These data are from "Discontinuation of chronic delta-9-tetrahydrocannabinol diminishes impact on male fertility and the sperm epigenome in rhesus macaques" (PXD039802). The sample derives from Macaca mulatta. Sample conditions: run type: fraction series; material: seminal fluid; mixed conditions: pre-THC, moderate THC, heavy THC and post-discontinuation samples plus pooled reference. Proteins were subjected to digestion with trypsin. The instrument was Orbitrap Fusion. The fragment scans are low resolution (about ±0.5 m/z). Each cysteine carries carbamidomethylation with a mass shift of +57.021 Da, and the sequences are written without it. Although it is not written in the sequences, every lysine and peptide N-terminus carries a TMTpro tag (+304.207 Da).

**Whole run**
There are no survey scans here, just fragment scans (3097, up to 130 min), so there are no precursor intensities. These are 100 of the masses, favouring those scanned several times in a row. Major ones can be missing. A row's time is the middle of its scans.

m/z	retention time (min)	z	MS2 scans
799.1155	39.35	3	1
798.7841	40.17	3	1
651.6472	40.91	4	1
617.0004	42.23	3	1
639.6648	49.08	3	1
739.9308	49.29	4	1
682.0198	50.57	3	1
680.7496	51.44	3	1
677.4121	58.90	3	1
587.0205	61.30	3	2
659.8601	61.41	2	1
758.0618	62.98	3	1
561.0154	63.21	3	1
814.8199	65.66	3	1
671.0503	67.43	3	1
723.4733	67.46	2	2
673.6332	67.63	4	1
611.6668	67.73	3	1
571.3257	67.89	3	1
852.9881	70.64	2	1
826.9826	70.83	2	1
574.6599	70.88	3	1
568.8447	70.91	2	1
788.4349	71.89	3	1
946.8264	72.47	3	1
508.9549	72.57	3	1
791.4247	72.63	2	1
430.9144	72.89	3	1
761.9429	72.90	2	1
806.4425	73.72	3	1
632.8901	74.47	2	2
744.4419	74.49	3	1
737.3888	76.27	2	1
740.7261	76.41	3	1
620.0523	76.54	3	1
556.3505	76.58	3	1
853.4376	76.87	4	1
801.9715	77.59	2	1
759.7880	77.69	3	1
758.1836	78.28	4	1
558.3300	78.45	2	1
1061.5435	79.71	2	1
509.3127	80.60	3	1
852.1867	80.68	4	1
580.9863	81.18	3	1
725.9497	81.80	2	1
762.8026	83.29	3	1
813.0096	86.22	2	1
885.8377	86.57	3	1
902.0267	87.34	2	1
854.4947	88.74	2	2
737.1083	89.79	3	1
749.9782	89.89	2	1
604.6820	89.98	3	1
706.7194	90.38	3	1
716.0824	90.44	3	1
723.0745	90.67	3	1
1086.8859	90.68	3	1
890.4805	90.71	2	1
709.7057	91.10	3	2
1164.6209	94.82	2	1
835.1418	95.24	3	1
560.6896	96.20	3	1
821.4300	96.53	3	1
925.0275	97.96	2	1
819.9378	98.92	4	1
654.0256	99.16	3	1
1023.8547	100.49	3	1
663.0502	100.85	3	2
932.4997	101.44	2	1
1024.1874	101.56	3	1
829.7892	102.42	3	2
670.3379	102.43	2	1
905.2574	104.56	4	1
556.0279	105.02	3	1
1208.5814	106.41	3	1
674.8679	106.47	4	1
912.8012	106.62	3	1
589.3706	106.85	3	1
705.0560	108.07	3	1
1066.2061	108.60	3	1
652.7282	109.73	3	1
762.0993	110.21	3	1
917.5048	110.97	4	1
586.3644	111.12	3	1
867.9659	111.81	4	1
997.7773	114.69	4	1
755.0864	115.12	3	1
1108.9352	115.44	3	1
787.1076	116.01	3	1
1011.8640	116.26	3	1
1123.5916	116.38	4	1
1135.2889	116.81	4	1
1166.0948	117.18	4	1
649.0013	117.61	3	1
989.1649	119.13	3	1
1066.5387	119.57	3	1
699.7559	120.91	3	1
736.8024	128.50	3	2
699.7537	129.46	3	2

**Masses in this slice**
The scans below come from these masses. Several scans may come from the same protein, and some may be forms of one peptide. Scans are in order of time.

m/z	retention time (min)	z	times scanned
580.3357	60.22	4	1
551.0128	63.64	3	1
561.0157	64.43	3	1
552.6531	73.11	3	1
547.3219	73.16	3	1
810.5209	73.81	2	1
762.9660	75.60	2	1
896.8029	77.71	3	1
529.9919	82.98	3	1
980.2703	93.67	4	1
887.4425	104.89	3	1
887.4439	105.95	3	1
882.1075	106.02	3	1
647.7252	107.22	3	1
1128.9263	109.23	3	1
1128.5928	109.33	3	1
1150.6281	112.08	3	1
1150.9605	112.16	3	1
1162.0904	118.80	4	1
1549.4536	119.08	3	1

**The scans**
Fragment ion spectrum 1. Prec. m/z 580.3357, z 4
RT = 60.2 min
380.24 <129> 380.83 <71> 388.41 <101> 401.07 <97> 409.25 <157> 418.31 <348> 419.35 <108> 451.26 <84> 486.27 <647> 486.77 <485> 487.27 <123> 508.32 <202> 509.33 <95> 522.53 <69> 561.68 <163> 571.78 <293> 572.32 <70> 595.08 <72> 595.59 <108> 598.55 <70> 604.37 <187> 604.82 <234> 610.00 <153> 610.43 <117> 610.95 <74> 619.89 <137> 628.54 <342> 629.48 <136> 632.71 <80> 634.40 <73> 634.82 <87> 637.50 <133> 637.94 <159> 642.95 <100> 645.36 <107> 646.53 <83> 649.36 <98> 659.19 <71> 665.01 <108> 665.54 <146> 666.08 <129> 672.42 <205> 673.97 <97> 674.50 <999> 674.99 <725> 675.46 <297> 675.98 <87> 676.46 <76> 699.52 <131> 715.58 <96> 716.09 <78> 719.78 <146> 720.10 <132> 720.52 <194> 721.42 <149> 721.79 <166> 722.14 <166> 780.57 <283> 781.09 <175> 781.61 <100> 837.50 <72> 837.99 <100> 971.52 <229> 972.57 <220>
Putative peptide: LPLASKEPDNHVYAR
Confidence: 99%
Source protein: Glutathione hydrolase (LOC700936, A0A5F7ZVA7)
Fragment matches: 409.25 y3, 418.31 b1, 419.35 b1 M+1, 486.27 y8++, 508.32 y4, 610.00 b6++, 628.54 b3, 629.48 b3 M+1, 634.40 y14+++, 645.36 y5, 674.50 b7++, 699.52 b4, 780.57 b9++, 971.52 y8

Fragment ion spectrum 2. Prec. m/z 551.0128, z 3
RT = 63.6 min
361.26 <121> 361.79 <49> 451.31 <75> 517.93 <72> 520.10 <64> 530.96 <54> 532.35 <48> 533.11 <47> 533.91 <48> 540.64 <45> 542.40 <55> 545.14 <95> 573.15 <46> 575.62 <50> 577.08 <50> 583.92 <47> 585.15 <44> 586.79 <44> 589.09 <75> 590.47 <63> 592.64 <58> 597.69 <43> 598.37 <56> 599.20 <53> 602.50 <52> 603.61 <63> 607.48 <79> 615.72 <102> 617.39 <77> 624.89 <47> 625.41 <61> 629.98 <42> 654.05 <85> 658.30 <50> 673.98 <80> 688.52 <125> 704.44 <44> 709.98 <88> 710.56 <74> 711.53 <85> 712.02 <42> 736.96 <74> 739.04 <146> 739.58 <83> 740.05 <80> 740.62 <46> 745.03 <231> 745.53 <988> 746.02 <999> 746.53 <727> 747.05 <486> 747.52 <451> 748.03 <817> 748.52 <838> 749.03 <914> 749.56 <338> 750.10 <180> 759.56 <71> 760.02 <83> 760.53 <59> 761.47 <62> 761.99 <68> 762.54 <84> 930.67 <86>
Putative peptide: GLAAALENKR
Confidence: 90%
Source protein: a variant or close relative of Glutathione hydrolase (LOC700936, A0A5F7ZVA7)
Fragment matches: 361.26 y3++, 517.93 y6++, 545.14 p-H2O+++, 607.48 y2, 617.39 b4, 688.52 b5, 739.04 b9++, 930.67 b7

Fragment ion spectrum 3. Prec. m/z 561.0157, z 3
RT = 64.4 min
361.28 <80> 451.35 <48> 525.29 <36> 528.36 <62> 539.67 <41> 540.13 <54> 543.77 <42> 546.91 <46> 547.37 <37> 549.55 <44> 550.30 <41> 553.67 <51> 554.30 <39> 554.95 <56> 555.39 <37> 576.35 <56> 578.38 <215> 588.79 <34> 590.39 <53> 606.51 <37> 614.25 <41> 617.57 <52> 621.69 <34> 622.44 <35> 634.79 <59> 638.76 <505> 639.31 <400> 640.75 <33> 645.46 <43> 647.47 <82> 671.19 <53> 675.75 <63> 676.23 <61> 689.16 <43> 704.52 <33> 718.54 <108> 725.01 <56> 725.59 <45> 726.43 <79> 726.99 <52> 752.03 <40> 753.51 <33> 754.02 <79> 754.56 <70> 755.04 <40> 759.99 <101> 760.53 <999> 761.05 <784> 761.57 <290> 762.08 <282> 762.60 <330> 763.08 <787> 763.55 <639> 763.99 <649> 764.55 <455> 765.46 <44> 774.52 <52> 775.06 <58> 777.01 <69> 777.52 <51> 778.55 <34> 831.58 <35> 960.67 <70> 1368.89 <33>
Putative peptide: SLAAALENKR
Confidence: 90%
Source protein: Glutathione hydrolase (LOC700936, A0A5F7ZVA7)
Fragment matches: 361.28 y3++, 553.67 y7++, 576.35 b3, 645.46 y9++, 647.47 b4, 704.52 y3-NH3, 718.54 b5, 754.02 b9++, 831.58 b6, 960.67 b7

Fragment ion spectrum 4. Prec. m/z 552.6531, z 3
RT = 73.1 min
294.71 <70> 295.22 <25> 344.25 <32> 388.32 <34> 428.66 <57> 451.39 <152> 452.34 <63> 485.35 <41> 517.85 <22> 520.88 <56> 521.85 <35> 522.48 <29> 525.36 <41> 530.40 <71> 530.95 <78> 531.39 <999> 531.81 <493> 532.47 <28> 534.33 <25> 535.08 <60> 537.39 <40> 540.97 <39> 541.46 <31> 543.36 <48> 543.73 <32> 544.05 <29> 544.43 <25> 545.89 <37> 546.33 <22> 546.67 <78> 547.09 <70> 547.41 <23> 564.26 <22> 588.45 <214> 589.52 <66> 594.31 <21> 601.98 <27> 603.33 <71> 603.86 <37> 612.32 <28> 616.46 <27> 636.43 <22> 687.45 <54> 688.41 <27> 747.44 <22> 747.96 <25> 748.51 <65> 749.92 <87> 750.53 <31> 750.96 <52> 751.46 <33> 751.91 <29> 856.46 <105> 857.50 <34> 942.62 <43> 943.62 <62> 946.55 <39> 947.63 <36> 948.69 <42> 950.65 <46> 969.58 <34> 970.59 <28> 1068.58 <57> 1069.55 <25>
Putative peptide: M[Oxidation]FQEIVHK
Confidence: 99%
Source protein: Carnosine dipeptidase 1 (CNDP1, A0A1D5RC16)
Fragment matches: 451.39 y1, 588.45 y2, 589.52 y2 M+1, 687.45 y3, 688.41 y3 M+1, 856.46 b4, 857.50 b4 M+1, 969.58 b5, 1068.58 b6, 1069.55 b6 M+1

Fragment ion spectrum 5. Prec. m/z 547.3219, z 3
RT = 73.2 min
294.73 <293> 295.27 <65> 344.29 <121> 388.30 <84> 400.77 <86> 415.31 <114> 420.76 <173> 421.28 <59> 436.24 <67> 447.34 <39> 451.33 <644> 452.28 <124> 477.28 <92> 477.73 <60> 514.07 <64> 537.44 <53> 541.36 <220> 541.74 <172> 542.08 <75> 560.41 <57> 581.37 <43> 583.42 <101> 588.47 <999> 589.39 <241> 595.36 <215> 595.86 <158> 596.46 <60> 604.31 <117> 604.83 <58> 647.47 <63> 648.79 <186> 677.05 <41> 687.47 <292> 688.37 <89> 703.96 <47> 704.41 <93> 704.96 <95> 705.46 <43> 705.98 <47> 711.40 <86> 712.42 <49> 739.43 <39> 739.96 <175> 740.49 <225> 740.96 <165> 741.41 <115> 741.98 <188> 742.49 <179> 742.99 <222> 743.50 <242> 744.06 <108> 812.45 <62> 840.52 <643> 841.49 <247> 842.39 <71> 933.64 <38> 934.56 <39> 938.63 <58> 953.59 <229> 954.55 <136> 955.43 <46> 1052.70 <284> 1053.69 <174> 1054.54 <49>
Against scan 4, the neutral mass is about 15.99 Da lighter. The peaks in common include scan 4's y1, y2 and y3. Shifted by that mass: that scan's b4 to 840.52, b5 to 953.59, b6 to 1052.70.
Putative peptide: MFQEIVHK
Confidence: 99%
Source protein: Carnosine dipeptidase 1 (CNDP1, A0A1D5RC16)
Fragment matches: 294.73 y2++, 344.29 y3++, 400.77 y4++, 420.76 b4++, 436.24 b1, 451.33 y1, 452.28 y1 M+1, 477.28 b5++, 541.36 p-H2O+++, 583.42 b2, 588.47 y2, 589.39 y2 M+1, 595.36 b7++, 687.47 y3, 688.37 y3 M+1, 711.40 b3, 712.42 b3 M+1, 840.52 b4, 841.49 b4 M+1, 953.59 b5, 954.55 b5 M+1, 1052.70 b6, 1053.69 b6 M+1

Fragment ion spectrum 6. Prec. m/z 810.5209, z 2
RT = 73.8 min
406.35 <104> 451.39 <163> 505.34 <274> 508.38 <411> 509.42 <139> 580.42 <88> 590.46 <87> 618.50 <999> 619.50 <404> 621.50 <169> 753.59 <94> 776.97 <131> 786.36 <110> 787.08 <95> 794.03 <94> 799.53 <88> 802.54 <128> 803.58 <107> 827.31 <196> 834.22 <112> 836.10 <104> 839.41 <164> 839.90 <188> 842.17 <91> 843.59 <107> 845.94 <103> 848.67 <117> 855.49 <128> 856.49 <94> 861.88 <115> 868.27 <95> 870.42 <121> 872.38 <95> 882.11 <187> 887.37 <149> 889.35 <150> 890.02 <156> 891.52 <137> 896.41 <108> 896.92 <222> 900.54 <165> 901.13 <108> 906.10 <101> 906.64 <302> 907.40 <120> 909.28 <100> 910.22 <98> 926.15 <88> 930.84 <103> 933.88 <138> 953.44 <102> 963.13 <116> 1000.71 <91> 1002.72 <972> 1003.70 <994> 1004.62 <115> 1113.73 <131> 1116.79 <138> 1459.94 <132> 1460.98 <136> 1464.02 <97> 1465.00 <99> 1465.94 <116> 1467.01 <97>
Putative peptide: TVIPGQVIGK
Confidence: 99%
Source protein: Carnosine dipeptidase 1 (CNDP1, A0A1D5RC16)
Fragment matches: 406.35 b1, 451.39 y1, 505.34 b2, 508.38 y2, 509.42 y2 M+1, 590.46 a3, 618.50 b3, 619.50 b3 M+1, 621.50 y3, 848.67 y5, 900.54 b6, 1002.72 y7

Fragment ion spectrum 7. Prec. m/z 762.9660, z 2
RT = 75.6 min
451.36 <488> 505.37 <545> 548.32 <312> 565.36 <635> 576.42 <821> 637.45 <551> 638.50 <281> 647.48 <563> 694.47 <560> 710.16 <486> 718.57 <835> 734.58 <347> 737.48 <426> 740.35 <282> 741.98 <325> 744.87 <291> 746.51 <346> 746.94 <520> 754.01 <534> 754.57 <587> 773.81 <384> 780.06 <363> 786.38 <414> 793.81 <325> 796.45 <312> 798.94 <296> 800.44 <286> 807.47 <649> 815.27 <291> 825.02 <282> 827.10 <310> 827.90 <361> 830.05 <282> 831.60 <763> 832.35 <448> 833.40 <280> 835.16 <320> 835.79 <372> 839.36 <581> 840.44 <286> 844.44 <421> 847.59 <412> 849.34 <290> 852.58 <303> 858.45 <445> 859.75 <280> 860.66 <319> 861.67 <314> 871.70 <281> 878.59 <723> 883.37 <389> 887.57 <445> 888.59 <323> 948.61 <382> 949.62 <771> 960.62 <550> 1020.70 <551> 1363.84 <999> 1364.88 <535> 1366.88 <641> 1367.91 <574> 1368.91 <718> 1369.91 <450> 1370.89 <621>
Compared with scan 3, this peptide measures about 156.11 Da lighter. Shared peaks include scan 3's b3, b4, b5, b6 and b7.
Putative peptide: SLAAALENK
Confidence: 99%
Source protein: Glutathione hydrolase (LOC700936, A0A5F7ZVA7)
Fragment matches: 451.36 y1, 505.37 b2, 565.36 y2, 576.42 b3, 647.48 b4, 694.47 y3, 718.57 b5, 754.01 p-H2O++, 807.47 y4, 831.60 b6, 878.59 y5, 949.62 y6, 960.62 b7, 1020.70 y7

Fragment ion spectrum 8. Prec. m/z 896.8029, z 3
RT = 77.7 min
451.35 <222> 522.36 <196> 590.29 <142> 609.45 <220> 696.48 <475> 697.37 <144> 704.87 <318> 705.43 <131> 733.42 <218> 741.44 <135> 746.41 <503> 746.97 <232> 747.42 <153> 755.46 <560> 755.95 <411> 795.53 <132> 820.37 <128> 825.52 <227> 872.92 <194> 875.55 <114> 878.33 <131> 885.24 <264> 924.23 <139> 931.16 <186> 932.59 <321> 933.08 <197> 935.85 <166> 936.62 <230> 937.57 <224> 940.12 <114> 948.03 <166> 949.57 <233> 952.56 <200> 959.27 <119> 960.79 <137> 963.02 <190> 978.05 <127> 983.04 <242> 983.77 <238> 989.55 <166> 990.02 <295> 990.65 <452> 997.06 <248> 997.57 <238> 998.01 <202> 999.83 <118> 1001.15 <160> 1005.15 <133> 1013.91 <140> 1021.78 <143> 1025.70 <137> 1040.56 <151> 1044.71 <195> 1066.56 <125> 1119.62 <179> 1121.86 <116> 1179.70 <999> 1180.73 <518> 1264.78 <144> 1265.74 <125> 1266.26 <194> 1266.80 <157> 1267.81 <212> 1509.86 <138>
Putative peptide: YLTLTHTCNTPWAESSAK
Confidence: 99%
Source protein: Dipeptidase (EGK_12917, A0A8J8XBJ6)
Fragment matches: 451.35 y1, 522.36 y2, 609.45 y3, 696.48 y4, 697.37 y4 M+1, 704.87 b9++, 741.44 y17+++, 746.41 b10-H2O++, 755.46 b10++, 795.53 b4, 825.52 y5, 932.59 b13++, 997.06 b14++, 1040.56 b15++, 1119.62 b17++, 1179.70 y8, 1180.73 y8 M+1, 1509.86 b10

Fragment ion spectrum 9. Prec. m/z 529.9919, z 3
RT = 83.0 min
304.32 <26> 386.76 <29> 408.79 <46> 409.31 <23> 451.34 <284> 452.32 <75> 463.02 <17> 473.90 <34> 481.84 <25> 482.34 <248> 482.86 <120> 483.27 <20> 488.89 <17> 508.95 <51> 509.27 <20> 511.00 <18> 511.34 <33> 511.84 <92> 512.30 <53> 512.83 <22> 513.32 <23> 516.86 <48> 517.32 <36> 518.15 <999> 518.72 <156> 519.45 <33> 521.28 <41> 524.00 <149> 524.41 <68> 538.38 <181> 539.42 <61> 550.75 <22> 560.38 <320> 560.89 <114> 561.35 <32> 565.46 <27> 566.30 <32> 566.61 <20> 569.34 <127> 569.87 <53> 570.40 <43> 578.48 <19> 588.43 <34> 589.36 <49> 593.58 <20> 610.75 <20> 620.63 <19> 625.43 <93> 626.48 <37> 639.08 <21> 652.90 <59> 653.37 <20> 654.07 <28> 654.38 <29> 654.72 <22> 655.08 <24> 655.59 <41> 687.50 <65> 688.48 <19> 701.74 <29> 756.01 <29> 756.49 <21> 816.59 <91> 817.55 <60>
Putative peptide: LAVVEFSSK
Confidence: 99%
Source protein: Thioredoxin domain-containing protein 8 (TXNDC8, F6RGV4)
Fragment matches: 386.76 y4++, 451.34 y1, 452.32 y1 M+1, 482.34 b6++, 524.00 p-H2O+++, 538.38 y2, 539.42 y2 M+1, 560.38 a3 or b8-H2O++, 569.34 b8++, 588.43 b3, 625.43 y3, 626.48 y3 M+1, 687.50 b4, 688.48 b4 M+1, 816.59 b5, 817.55 b5 M+1

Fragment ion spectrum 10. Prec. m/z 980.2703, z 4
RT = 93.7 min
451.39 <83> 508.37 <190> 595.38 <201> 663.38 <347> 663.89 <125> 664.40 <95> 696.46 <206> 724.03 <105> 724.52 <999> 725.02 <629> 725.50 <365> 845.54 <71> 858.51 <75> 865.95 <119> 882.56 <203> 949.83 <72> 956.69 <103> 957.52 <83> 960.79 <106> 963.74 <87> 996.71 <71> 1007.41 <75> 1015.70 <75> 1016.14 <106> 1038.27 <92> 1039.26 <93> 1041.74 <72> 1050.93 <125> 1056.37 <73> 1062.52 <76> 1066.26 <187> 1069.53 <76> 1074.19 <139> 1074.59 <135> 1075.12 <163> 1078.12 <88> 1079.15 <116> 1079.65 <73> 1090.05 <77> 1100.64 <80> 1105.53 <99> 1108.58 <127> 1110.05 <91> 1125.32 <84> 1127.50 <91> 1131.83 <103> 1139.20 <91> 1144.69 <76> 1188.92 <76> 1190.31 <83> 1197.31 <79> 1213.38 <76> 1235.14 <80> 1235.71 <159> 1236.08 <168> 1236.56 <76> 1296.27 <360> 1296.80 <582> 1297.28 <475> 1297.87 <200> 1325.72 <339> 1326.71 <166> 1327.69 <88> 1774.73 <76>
Putative peptide: AEIQVGLKPGQGEQLM[Oxidation]ASEPCWWTSGK selected as M+2
Confidence: 55%
Close rivals: AEIQVGLKPGQ[Deamidated]GEQLM[Oxidation]ASEPCWWTSGK selected as M+1 (20%); AEIQVGLKPGQGEQ[Deamidated]LM[Oxidation]ASEPCWWTSGK selected as M+1 (10%)
A deamidated peptide is hard to tell from a heavier isotope of the unmodified one.
Source protein: Sugar phosphate phosphatase (ARMT1, F7H620)
Fragment matches (top candidate): 451.39 y1, 508.37 y2, 595.38 y3, 663.38 y8++, 696.46 y4, 724.52 b8++, 845.54 b5, 882.56 y5, 949.83 b13-H2O++, 1015.70 b7, 1079.15 b15++, 1235.14 y19++, 1296.27 b19++, 1325.72 y8, 1326.71 y8 M+1

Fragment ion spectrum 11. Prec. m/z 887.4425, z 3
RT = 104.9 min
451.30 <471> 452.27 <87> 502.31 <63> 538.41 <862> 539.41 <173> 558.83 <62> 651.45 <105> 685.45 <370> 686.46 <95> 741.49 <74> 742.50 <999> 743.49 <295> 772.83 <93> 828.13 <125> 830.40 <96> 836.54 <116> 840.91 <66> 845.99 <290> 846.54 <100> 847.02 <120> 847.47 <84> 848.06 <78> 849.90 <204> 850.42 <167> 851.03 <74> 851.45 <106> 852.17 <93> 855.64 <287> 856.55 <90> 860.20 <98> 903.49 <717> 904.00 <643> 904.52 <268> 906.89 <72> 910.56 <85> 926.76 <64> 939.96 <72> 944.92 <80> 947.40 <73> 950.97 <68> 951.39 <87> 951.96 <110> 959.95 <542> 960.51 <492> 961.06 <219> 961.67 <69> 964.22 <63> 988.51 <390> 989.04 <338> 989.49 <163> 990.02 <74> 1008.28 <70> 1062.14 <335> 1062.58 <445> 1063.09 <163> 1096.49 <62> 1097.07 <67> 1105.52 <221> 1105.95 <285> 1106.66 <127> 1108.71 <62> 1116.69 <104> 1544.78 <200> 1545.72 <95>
Putative peptide: LSCM[Oxidation]TNCEDINFLGFSK
Confidence: 90%
Source protein: Prostate and testis expressed 2 (PATE2, A0A1D5QFY0)
Fragment matches: 451.30 y1, 452.27 y1 M+1, 538.41 y2, 539.41 y2 M+1, 558.83 y7++, 685.45 y3, 686.46 y3 M+1, 742.50 y4, 743.49 y4 M+1, 772.83 b10++, 855.64 y5, 856.55 y5 M+1, 903.49 b12++, 950.97 b13-H2O++, 959.95 b13++, 988.51 b14++, 1062.14 b15++, 1096.49 b16-H2O++, 1105.95 b16++, 1116.69 y7, 1544.78 b10, 1545.72 b10 M+1

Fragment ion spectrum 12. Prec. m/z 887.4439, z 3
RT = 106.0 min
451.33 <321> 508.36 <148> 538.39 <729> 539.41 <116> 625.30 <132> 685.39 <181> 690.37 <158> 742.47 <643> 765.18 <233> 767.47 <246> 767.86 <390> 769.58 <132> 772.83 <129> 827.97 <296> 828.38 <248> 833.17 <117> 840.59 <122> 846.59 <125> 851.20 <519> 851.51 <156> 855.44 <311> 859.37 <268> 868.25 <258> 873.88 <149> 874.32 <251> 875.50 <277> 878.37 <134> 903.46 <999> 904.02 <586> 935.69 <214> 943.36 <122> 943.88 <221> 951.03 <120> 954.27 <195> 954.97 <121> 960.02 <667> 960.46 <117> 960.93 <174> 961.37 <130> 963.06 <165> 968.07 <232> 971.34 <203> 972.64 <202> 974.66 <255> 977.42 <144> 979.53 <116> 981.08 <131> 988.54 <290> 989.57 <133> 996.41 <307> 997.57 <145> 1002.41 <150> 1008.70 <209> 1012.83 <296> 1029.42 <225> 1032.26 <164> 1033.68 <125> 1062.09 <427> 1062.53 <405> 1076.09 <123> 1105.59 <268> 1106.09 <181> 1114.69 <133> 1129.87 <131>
Same precursor as scan 11. The peaks in common include that scan's b14++, b15++, b16++, y1, y2, y3, y4 and y5.
Putative peptide: LSCM[Oxidation]TNCEDINFLGFSK
Confidence: 90%
Source protein: Prostate and testis expressed 2 (PATE2, A0A1D5QFY0)
Fragment matches: 451.33 y1, 538.39 y2, 539.41 y2 M+1, 685.39 y3, 742.47 y4, 772.83 b10++, 855.44 y5, 903.46 b12++, 960.02 b13++, 988.54 b14++, 1002.41 y6, 1062.09 b15++, 1105.59 b16++

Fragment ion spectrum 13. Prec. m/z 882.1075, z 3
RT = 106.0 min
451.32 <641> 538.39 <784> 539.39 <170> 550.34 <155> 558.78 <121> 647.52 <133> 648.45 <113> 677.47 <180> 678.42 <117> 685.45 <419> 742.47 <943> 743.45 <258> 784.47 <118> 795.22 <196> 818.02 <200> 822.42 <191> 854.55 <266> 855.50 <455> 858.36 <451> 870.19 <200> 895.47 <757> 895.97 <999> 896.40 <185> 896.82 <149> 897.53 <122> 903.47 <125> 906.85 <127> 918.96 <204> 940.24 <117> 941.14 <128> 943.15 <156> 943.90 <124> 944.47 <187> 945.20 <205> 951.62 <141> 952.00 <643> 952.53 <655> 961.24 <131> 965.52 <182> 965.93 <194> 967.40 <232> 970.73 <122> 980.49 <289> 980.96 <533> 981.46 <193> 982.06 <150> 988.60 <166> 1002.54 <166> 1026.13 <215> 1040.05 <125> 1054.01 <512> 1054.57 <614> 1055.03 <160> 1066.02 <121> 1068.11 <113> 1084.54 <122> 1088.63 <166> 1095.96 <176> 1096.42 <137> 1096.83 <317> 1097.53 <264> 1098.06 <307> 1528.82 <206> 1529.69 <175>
Compared with scan 11, the neutral mass is about 16.01 Da lighter. The peaks in common include scan 11's y1, y2, y3, y4 and y5. Moved by the same mass, divided by the ion's charge: scan 11's b10 to 1528.82, b12++ to 895.47, b13++ to 952.00, b14++ to 980.49, b15++ to 1054.01.
Putative peptide: LSCMTNCEDINFLGFSK
Confidence: 99%
Source protein: Prostate and testis expressed 2 (PATE2, A0A1D5QFY0)
Fragment matches: 451.32 y1, 538.39 y2, 539.39 y2 M+1, 685.45 y3, 742.47 y4, 743.45 y4 M+1, 855.50 y5, 895.47 b12++, 943.15 b13-H2O++, 952.00 b13++, 980.49 b14++, 1002.54 y6, 1054.01 b15++, 1088.63 b16-H2O++, 1097.53 b16++, 1528.82 b10, 1529.69 b10 M+1

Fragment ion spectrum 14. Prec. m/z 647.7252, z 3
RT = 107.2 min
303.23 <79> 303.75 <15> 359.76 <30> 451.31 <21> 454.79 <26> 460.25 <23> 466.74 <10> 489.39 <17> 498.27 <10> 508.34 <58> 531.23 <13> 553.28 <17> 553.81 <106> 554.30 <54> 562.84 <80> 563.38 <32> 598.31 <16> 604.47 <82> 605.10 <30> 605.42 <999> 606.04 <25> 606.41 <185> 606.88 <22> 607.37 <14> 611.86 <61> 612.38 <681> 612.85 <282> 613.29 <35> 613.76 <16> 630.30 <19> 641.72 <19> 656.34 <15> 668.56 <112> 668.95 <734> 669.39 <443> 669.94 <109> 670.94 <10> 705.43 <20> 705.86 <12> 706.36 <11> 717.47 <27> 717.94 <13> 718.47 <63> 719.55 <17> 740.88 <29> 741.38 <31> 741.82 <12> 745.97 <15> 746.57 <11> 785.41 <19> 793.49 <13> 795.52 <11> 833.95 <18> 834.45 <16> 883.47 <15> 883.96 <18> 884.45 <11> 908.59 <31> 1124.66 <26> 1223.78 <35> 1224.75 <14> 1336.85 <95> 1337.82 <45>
Putative peptide: VLYDISEVLPGK
Confidence: 99%
Source protein: Phospholipase A2 (PLA2G4D, A0A1D5R1B7)
Fragment matches: 303.23 y3++, 359.76 y4++, 451.31 y1, 454.79 b5++, 508.34 y2, 553.81 b7-H2O++, 562.84 b7++, 605.42 y3, 612.38 b8++, 668.95 b9++, 717.47 b10++, 718.47 y4, 719.55 y4 M+1, 908.59 b5, 1124.66 b7, 1223.78 b8, 1224.75 b8 M+1, 1336.85 b9, 1337.82 b9 M+1

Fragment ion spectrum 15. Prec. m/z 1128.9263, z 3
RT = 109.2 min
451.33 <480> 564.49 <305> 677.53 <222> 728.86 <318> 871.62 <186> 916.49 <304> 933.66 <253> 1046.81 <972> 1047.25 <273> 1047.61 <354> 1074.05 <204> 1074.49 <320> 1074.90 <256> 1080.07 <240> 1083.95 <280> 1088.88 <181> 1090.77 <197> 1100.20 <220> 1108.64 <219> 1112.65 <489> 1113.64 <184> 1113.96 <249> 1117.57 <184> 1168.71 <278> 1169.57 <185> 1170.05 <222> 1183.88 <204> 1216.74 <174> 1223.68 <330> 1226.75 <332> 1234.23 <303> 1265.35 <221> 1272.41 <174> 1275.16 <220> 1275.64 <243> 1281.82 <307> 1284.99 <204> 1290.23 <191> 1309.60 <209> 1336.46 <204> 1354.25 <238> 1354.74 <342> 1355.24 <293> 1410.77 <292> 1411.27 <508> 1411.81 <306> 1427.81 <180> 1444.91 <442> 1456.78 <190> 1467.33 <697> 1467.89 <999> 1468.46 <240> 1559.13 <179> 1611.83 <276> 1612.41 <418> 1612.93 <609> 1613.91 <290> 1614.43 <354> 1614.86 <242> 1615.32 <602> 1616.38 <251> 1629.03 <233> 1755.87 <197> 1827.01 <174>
Putative peptide: EQNFCESQESVIALCTHLQQLIK selected as M+1
Confidence: 90%
Source protein: Sugar phosphate phosphatase (ARMT1, F7H620)
Fragment matches: 451.33 y1, 564.49 y2, 677.53 y3, 871.62 y12++, 933.66 y5, 1046.81 y6, 1112.65 b6, 1113.64 b6 M+1, 1183.88 y7, 1272.41 y19-H2O++, 1284.99 y8, 1290.23 b19++, 1309.60 b8-H2O, 1354.25 b20++, 1410.77 b21++, 1411.81 y21++, 1427.81 y9-NH3, 1444.91 y9, 1456.78 b9, 1467.33 b22++, 1629.03 y11, 1755.87 b12, 1827.01 b13

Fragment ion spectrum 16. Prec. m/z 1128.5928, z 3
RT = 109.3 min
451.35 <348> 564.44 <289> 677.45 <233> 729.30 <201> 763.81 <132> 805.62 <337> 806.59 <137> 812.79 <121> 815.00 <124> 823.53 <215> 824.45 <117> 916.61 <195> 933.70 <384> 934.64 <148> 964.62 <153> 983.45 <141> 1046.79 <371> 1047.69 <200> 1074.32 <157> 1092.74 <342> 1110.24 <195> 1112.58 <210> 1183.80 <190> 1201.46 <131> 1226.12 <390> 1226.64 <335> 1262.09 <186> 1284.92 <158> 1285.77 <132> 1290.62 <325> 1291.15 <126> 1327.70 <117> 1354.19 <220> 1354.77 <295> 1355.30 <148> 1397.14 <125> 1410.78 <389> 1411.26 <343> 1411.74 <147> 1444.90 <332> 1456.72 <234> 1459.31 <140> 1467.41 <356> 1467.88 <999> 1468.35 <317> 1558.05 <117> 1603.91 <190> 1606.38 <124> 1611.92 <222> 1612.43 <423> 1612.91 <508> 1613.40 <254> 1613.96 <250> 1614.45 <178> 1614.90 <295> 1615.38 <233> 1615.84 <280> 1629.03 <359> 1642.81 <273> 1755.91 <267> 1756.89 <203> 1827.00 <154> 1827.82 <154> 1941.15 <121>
Putative peptide: EQNFCESQESVIALCTHLQQLIK
Confidence: 99%
Source protein: Sugar phosphate phosphatase (ARMT1, F7H620)
Fragment matches: 451.35 y1, 564.44 y2, 677.45 y3, 805.62 y4, 806.59 y4 M+1, 815.00 y11++, 823.53 b4, 824.45 b4 M+1, 916.61 y5-NH3, 933.70 y5, 934.64 y5 M+1, 964.62 y14++, 983.45 b5, 1046.79 y6, 1047.69 y6 M+1, 1112.58 b6, 1183.80 y7, 1201.46 y18++, 1226.12 b18++, 1284.92 y8, 1285.77 y8 M+1, 1327.70 b8, 1354.19 b20++, 1410.78 b21++, 1444.90 y9, 1456.72 b9, 1467.41 b22++, 1558.05 y10, 1629.03 y11, 1642.81 b11, 1755.91 b12, 1756.89 b12 M+1, 1827.00 b13, 1827.82 b13 M+1

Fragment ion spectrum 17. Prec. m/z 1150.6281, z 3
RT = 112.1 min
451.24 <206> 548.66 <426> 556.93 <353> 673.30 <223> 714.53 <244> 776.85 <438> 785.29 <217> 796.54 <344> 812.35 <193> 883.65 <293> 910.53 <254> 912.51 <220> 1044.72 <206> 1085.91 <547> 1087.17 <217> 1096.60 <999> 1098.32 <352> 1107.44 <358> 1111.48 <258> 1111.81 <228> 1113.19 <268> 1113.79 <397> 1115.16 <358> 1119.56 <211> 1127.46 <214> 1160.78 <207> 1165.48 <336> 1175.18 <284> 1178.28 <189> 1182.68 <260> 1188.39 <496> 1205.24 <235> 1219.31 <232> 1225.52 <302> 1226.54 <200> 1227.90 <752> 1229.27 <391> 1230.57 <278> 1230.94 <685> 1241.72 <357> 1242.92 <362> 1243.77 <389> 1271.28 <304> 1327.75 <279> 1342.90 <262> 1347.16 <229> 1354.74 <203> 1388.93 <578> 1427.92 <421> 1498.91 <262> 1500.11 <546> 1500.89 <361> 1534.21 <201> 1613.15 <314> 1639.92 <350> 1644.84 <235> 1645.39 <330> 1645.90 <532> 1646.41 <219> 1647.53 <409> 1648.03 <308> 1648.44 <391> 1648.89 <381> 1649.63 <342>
Putative peptide: FCALNWEEQSAVVLATVDNDKK
Confidence: 99%
Source protein: Regucalcin (RGN, F7CQV0)
Fragment matches: 451.24 y1, 556.93 y4++, 714.53 y7++, 796.54 b4, 883.65 y2, 910.53 b5, 1096.60 b6, 1113.19 y15++, 1160.78 b18-H2O++, 1225.52 b7, 1226.54 b7 M+1, 1227.90 y5, 1327.75 y18++, 1354.74 b8, 1427.92 y7, 1498.91 y8, 1500.11 y21++

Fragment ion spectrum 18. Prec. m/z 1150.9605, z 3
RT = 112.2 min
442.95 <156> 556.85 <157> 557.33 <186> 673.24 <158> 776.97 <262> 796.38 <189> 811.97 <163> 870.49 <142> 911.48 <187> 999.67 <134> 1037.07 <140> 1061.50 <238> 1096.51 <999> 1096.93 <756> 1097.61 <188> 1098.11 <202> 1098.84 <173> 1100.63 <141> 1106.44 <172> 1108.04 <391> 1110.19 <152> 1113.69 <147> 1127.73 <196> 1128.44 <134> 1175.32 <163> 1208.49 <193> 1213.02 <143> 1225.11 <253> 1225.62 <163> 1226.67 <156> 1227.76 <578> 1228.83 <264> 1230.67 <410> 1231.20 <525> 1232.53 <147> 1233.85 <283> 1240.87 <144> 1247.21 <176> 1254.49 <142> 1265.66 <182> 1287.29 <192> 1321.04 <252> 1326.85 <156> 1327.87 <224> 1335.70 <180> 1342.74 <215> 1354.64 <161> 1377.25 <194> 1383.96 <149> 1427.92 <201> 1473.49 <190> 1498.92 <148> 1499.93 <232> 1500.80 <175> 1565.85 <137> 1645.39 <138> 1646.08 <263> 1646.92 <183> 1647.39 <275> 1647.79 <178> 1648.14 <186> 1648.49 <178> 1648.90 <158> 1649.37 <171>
Putative peptide: FCALNWEEQSAVVLATVDNDKK selected as M+1
Confidence: 65%
Close rivals: FCALNWEEQ[Deamidated]SAVVLATVDNDKK (5%)
Source protein: Regucalcin (RGN, F7CQV0), if the peptide is right
Fragment matches (top candidate): 556.85 y4++, 796.38 b4, 811.97 b11-H2O++, 870.49 b12++, 1096.51 b6, 1208.49 b7-NH3, 1225.62 b7, 1227.76 y5, 1228.83 y5 M+1, 1326.85 y6, 1327.87 y18++, 1354.64 b8, 1427.92 y7, 1498.92 y8, 1499.93 y21++

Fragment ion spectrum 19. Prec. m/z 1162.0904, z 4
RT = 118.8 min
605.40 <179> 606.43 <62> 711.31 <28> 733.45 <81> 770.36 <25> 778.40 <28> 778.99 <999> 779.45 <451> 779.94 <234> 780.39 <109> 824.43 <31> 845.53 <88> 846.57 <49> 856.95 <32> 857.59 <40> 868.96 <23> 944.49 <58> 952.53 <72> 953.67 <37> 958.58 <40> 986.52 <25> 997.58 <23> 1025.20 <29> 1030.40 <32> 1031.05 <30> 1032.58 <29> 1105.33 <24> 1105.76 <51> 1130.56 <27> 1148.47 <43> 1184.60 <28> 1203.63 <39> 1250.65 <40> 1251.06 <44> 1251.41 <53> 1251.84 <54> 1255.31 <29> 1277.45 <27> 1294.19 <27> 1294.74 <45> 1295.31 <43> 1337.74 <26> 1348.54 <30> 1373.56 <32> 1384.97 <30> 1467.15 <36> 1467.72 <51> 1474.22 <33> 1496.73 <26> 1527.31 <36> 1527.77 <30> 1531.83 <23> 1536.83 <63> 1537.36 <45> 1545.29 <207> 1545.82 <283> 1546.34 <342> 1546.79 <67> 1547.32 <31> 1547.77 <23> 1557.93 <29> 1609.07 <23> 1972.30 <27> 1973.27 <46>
Putative peptide: SPVSGILFNDEMDDFSSPSITNQFGVPPSPANFIQPGK
Confidence: 90%
Source protein: Glutathione hydrolase (LOC700936, A0A5F7ZVA7)
Fragment matches: 605.40 y3, 606.43 y3 M+1, 733.45 y4, 778.99 y12++, 845.53 b6, 958.58 b7, 1105.76 b8, 1250.65 y21++, 1294.19 y22++, 1337.74 y23++, 1545.29 b26++

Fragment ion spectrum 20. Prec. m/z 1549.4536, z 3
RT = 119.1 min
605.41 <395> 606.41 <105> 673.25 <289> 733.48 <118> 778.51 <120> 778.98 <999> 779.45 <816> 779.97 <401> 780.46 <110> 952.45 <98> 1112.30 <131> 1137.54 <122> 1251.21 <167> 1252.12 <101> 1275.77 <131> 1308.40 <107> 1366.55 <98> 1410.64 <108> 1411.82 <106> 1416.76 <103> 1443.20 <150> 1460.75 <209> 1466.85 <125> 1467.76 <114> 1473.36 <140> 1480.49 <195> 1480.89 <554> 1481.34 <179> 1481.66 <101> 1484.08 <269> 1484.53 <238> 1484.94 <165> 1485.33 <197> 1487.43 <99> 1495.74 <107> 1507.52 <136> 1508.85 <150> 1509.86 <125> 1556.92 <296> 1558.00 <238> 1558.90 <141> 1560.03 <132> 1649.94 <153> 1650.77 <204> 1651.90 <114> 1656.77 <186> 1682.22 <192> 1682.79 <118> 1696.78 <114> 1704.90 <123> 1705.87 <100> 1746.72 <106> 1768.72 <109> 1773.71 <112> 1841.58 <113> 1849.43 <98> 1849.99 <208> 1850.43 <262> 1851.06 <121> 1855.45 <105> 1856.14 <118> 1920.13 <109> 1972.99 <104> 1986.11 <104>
Putative peptide: SPVSGILFNDEMDDFSSPSITN[Deamidated]QFGVPPSPANFIQPGK
Confidence: 25%
Close rivals: SPVSGILFNDEMDDFSSPSITNQFGVPPSPAN[Deamidated]FIQPGK (10%); SPVSGILFNDEMDDFSSPSITNQ[Deamidated]FGVPPSPANFIQPGK (10%)
Same sequence; the site is what is uncertain.
Source protein: Glutathione hydrolase (LOC700936, A0A5F7ZVA7), if the peptide is right
Fragment matches (top candidate): 605.41 y3, 606.41 y3 M+1, 733.48 y4, 778.98 y12++, 1251.21 y21++, 1275.77 y9, 1487.43 b25-H2O++, 1556.92 y12, 1558.00 y12 M+1, 1656.77 y28++

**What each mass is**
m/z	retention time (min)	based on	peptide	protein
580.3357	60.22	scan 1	LPLASKEPDNHVYAR	Glutathione hydrolase (A0A5F7ZVA7)
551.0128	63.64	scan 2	GLAAALENKR	a variant or close relative of Glutathione hydrolase (A0A5F7ZVA7)
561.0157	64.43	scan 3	SLAAALENKR	Glutathione hydrolase (A0A5F7ZVA7)
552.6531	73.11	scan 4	M[Oxidation]FQEIVHK	CNDP1
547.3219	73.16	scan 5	MFQEIVHK	CNDP1
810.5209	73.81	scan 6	TVIPGQVIGK	CNDP1
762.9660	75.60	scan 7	SLAAALENK	Glutathione hydrolase (A0A5F7ZVA7)
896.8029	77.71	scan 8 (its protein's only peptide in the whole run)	YLTLTHTCNTPWAESSAK	Dipeptidase (A0A8J8XBJ6) (rests on one peptide)
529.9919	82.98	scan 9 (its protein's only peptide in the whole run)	LAVVEFSSK	TXNDC8 (rests on one peptide)
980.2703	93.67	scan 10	AEIQVGLKPGQGEQLM[Oxidation]ASEPCWWTSGK selected as M+2 (uncertain)	ARMT1
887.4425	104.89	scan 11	LSCM[Oxidation]TNCEDINFLGFSK	PATE2
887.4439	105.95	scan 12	LSCM[Oxidation]TNCEDINFLGFSK	PATE2
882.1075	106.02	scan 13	LSCMTNCEDINFLGFSK	PATE2
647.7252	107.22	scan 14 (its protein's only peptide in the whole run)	VLYDISEVLPGK	PLA2G4D (rests on one peptide)
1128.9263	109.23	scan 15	EQNFCESQESVIALCTHLQQLIK selected as M+1	ARMT1
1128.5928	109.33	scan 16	EQNFCESQESVIALCTHLQQLIK	ARMT1
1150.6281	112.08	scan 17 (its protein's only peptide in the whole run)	FCALNWEEQSAVVLATVDNDKK	RGN (rests on one peptide)
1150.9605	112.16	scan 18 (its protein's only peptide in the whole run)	FCALNWEEQSAVVLATVDNDKK selected as M+1 (uncertain)	RGN, if the peptide is right (rests on one peptide)
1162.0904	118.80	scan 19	SPVSGILFNDEMDDFSSPSITNQFGVPPSPANFIQPGK	Glutathione hydrolase (A0A5F7ZVA7)
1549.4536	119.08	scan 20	SPVSGILFNDEMDDFSSPSITN[Deamidated]QFGVPPSPANFIQPGK (only a guess)	Glutathione hydrolase (A0A5F7ZVA7), if the peptide is right

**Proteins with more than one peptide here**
- Scans 1, 2, 3, 7 and 19: 5 peptides of Glutathione hydrolase (LOC700936, A0A5F7ZVA7) or of its close relatives. Scan 20 may belong here too.
- Scans 4, 5 and 6: 2 peptides of Carnosine dipeptidase 1 (CNDP1, A0A1D5RC16). These scans cover residues 368-377 and 461-468 of its 512 residues.
- Scans 10, 15 and 16: 2 peptides of Sugar phosphate phosphatase (ARMT1, F7H620). These scans cover residues 145-167 and 405-431 of its 441 residues.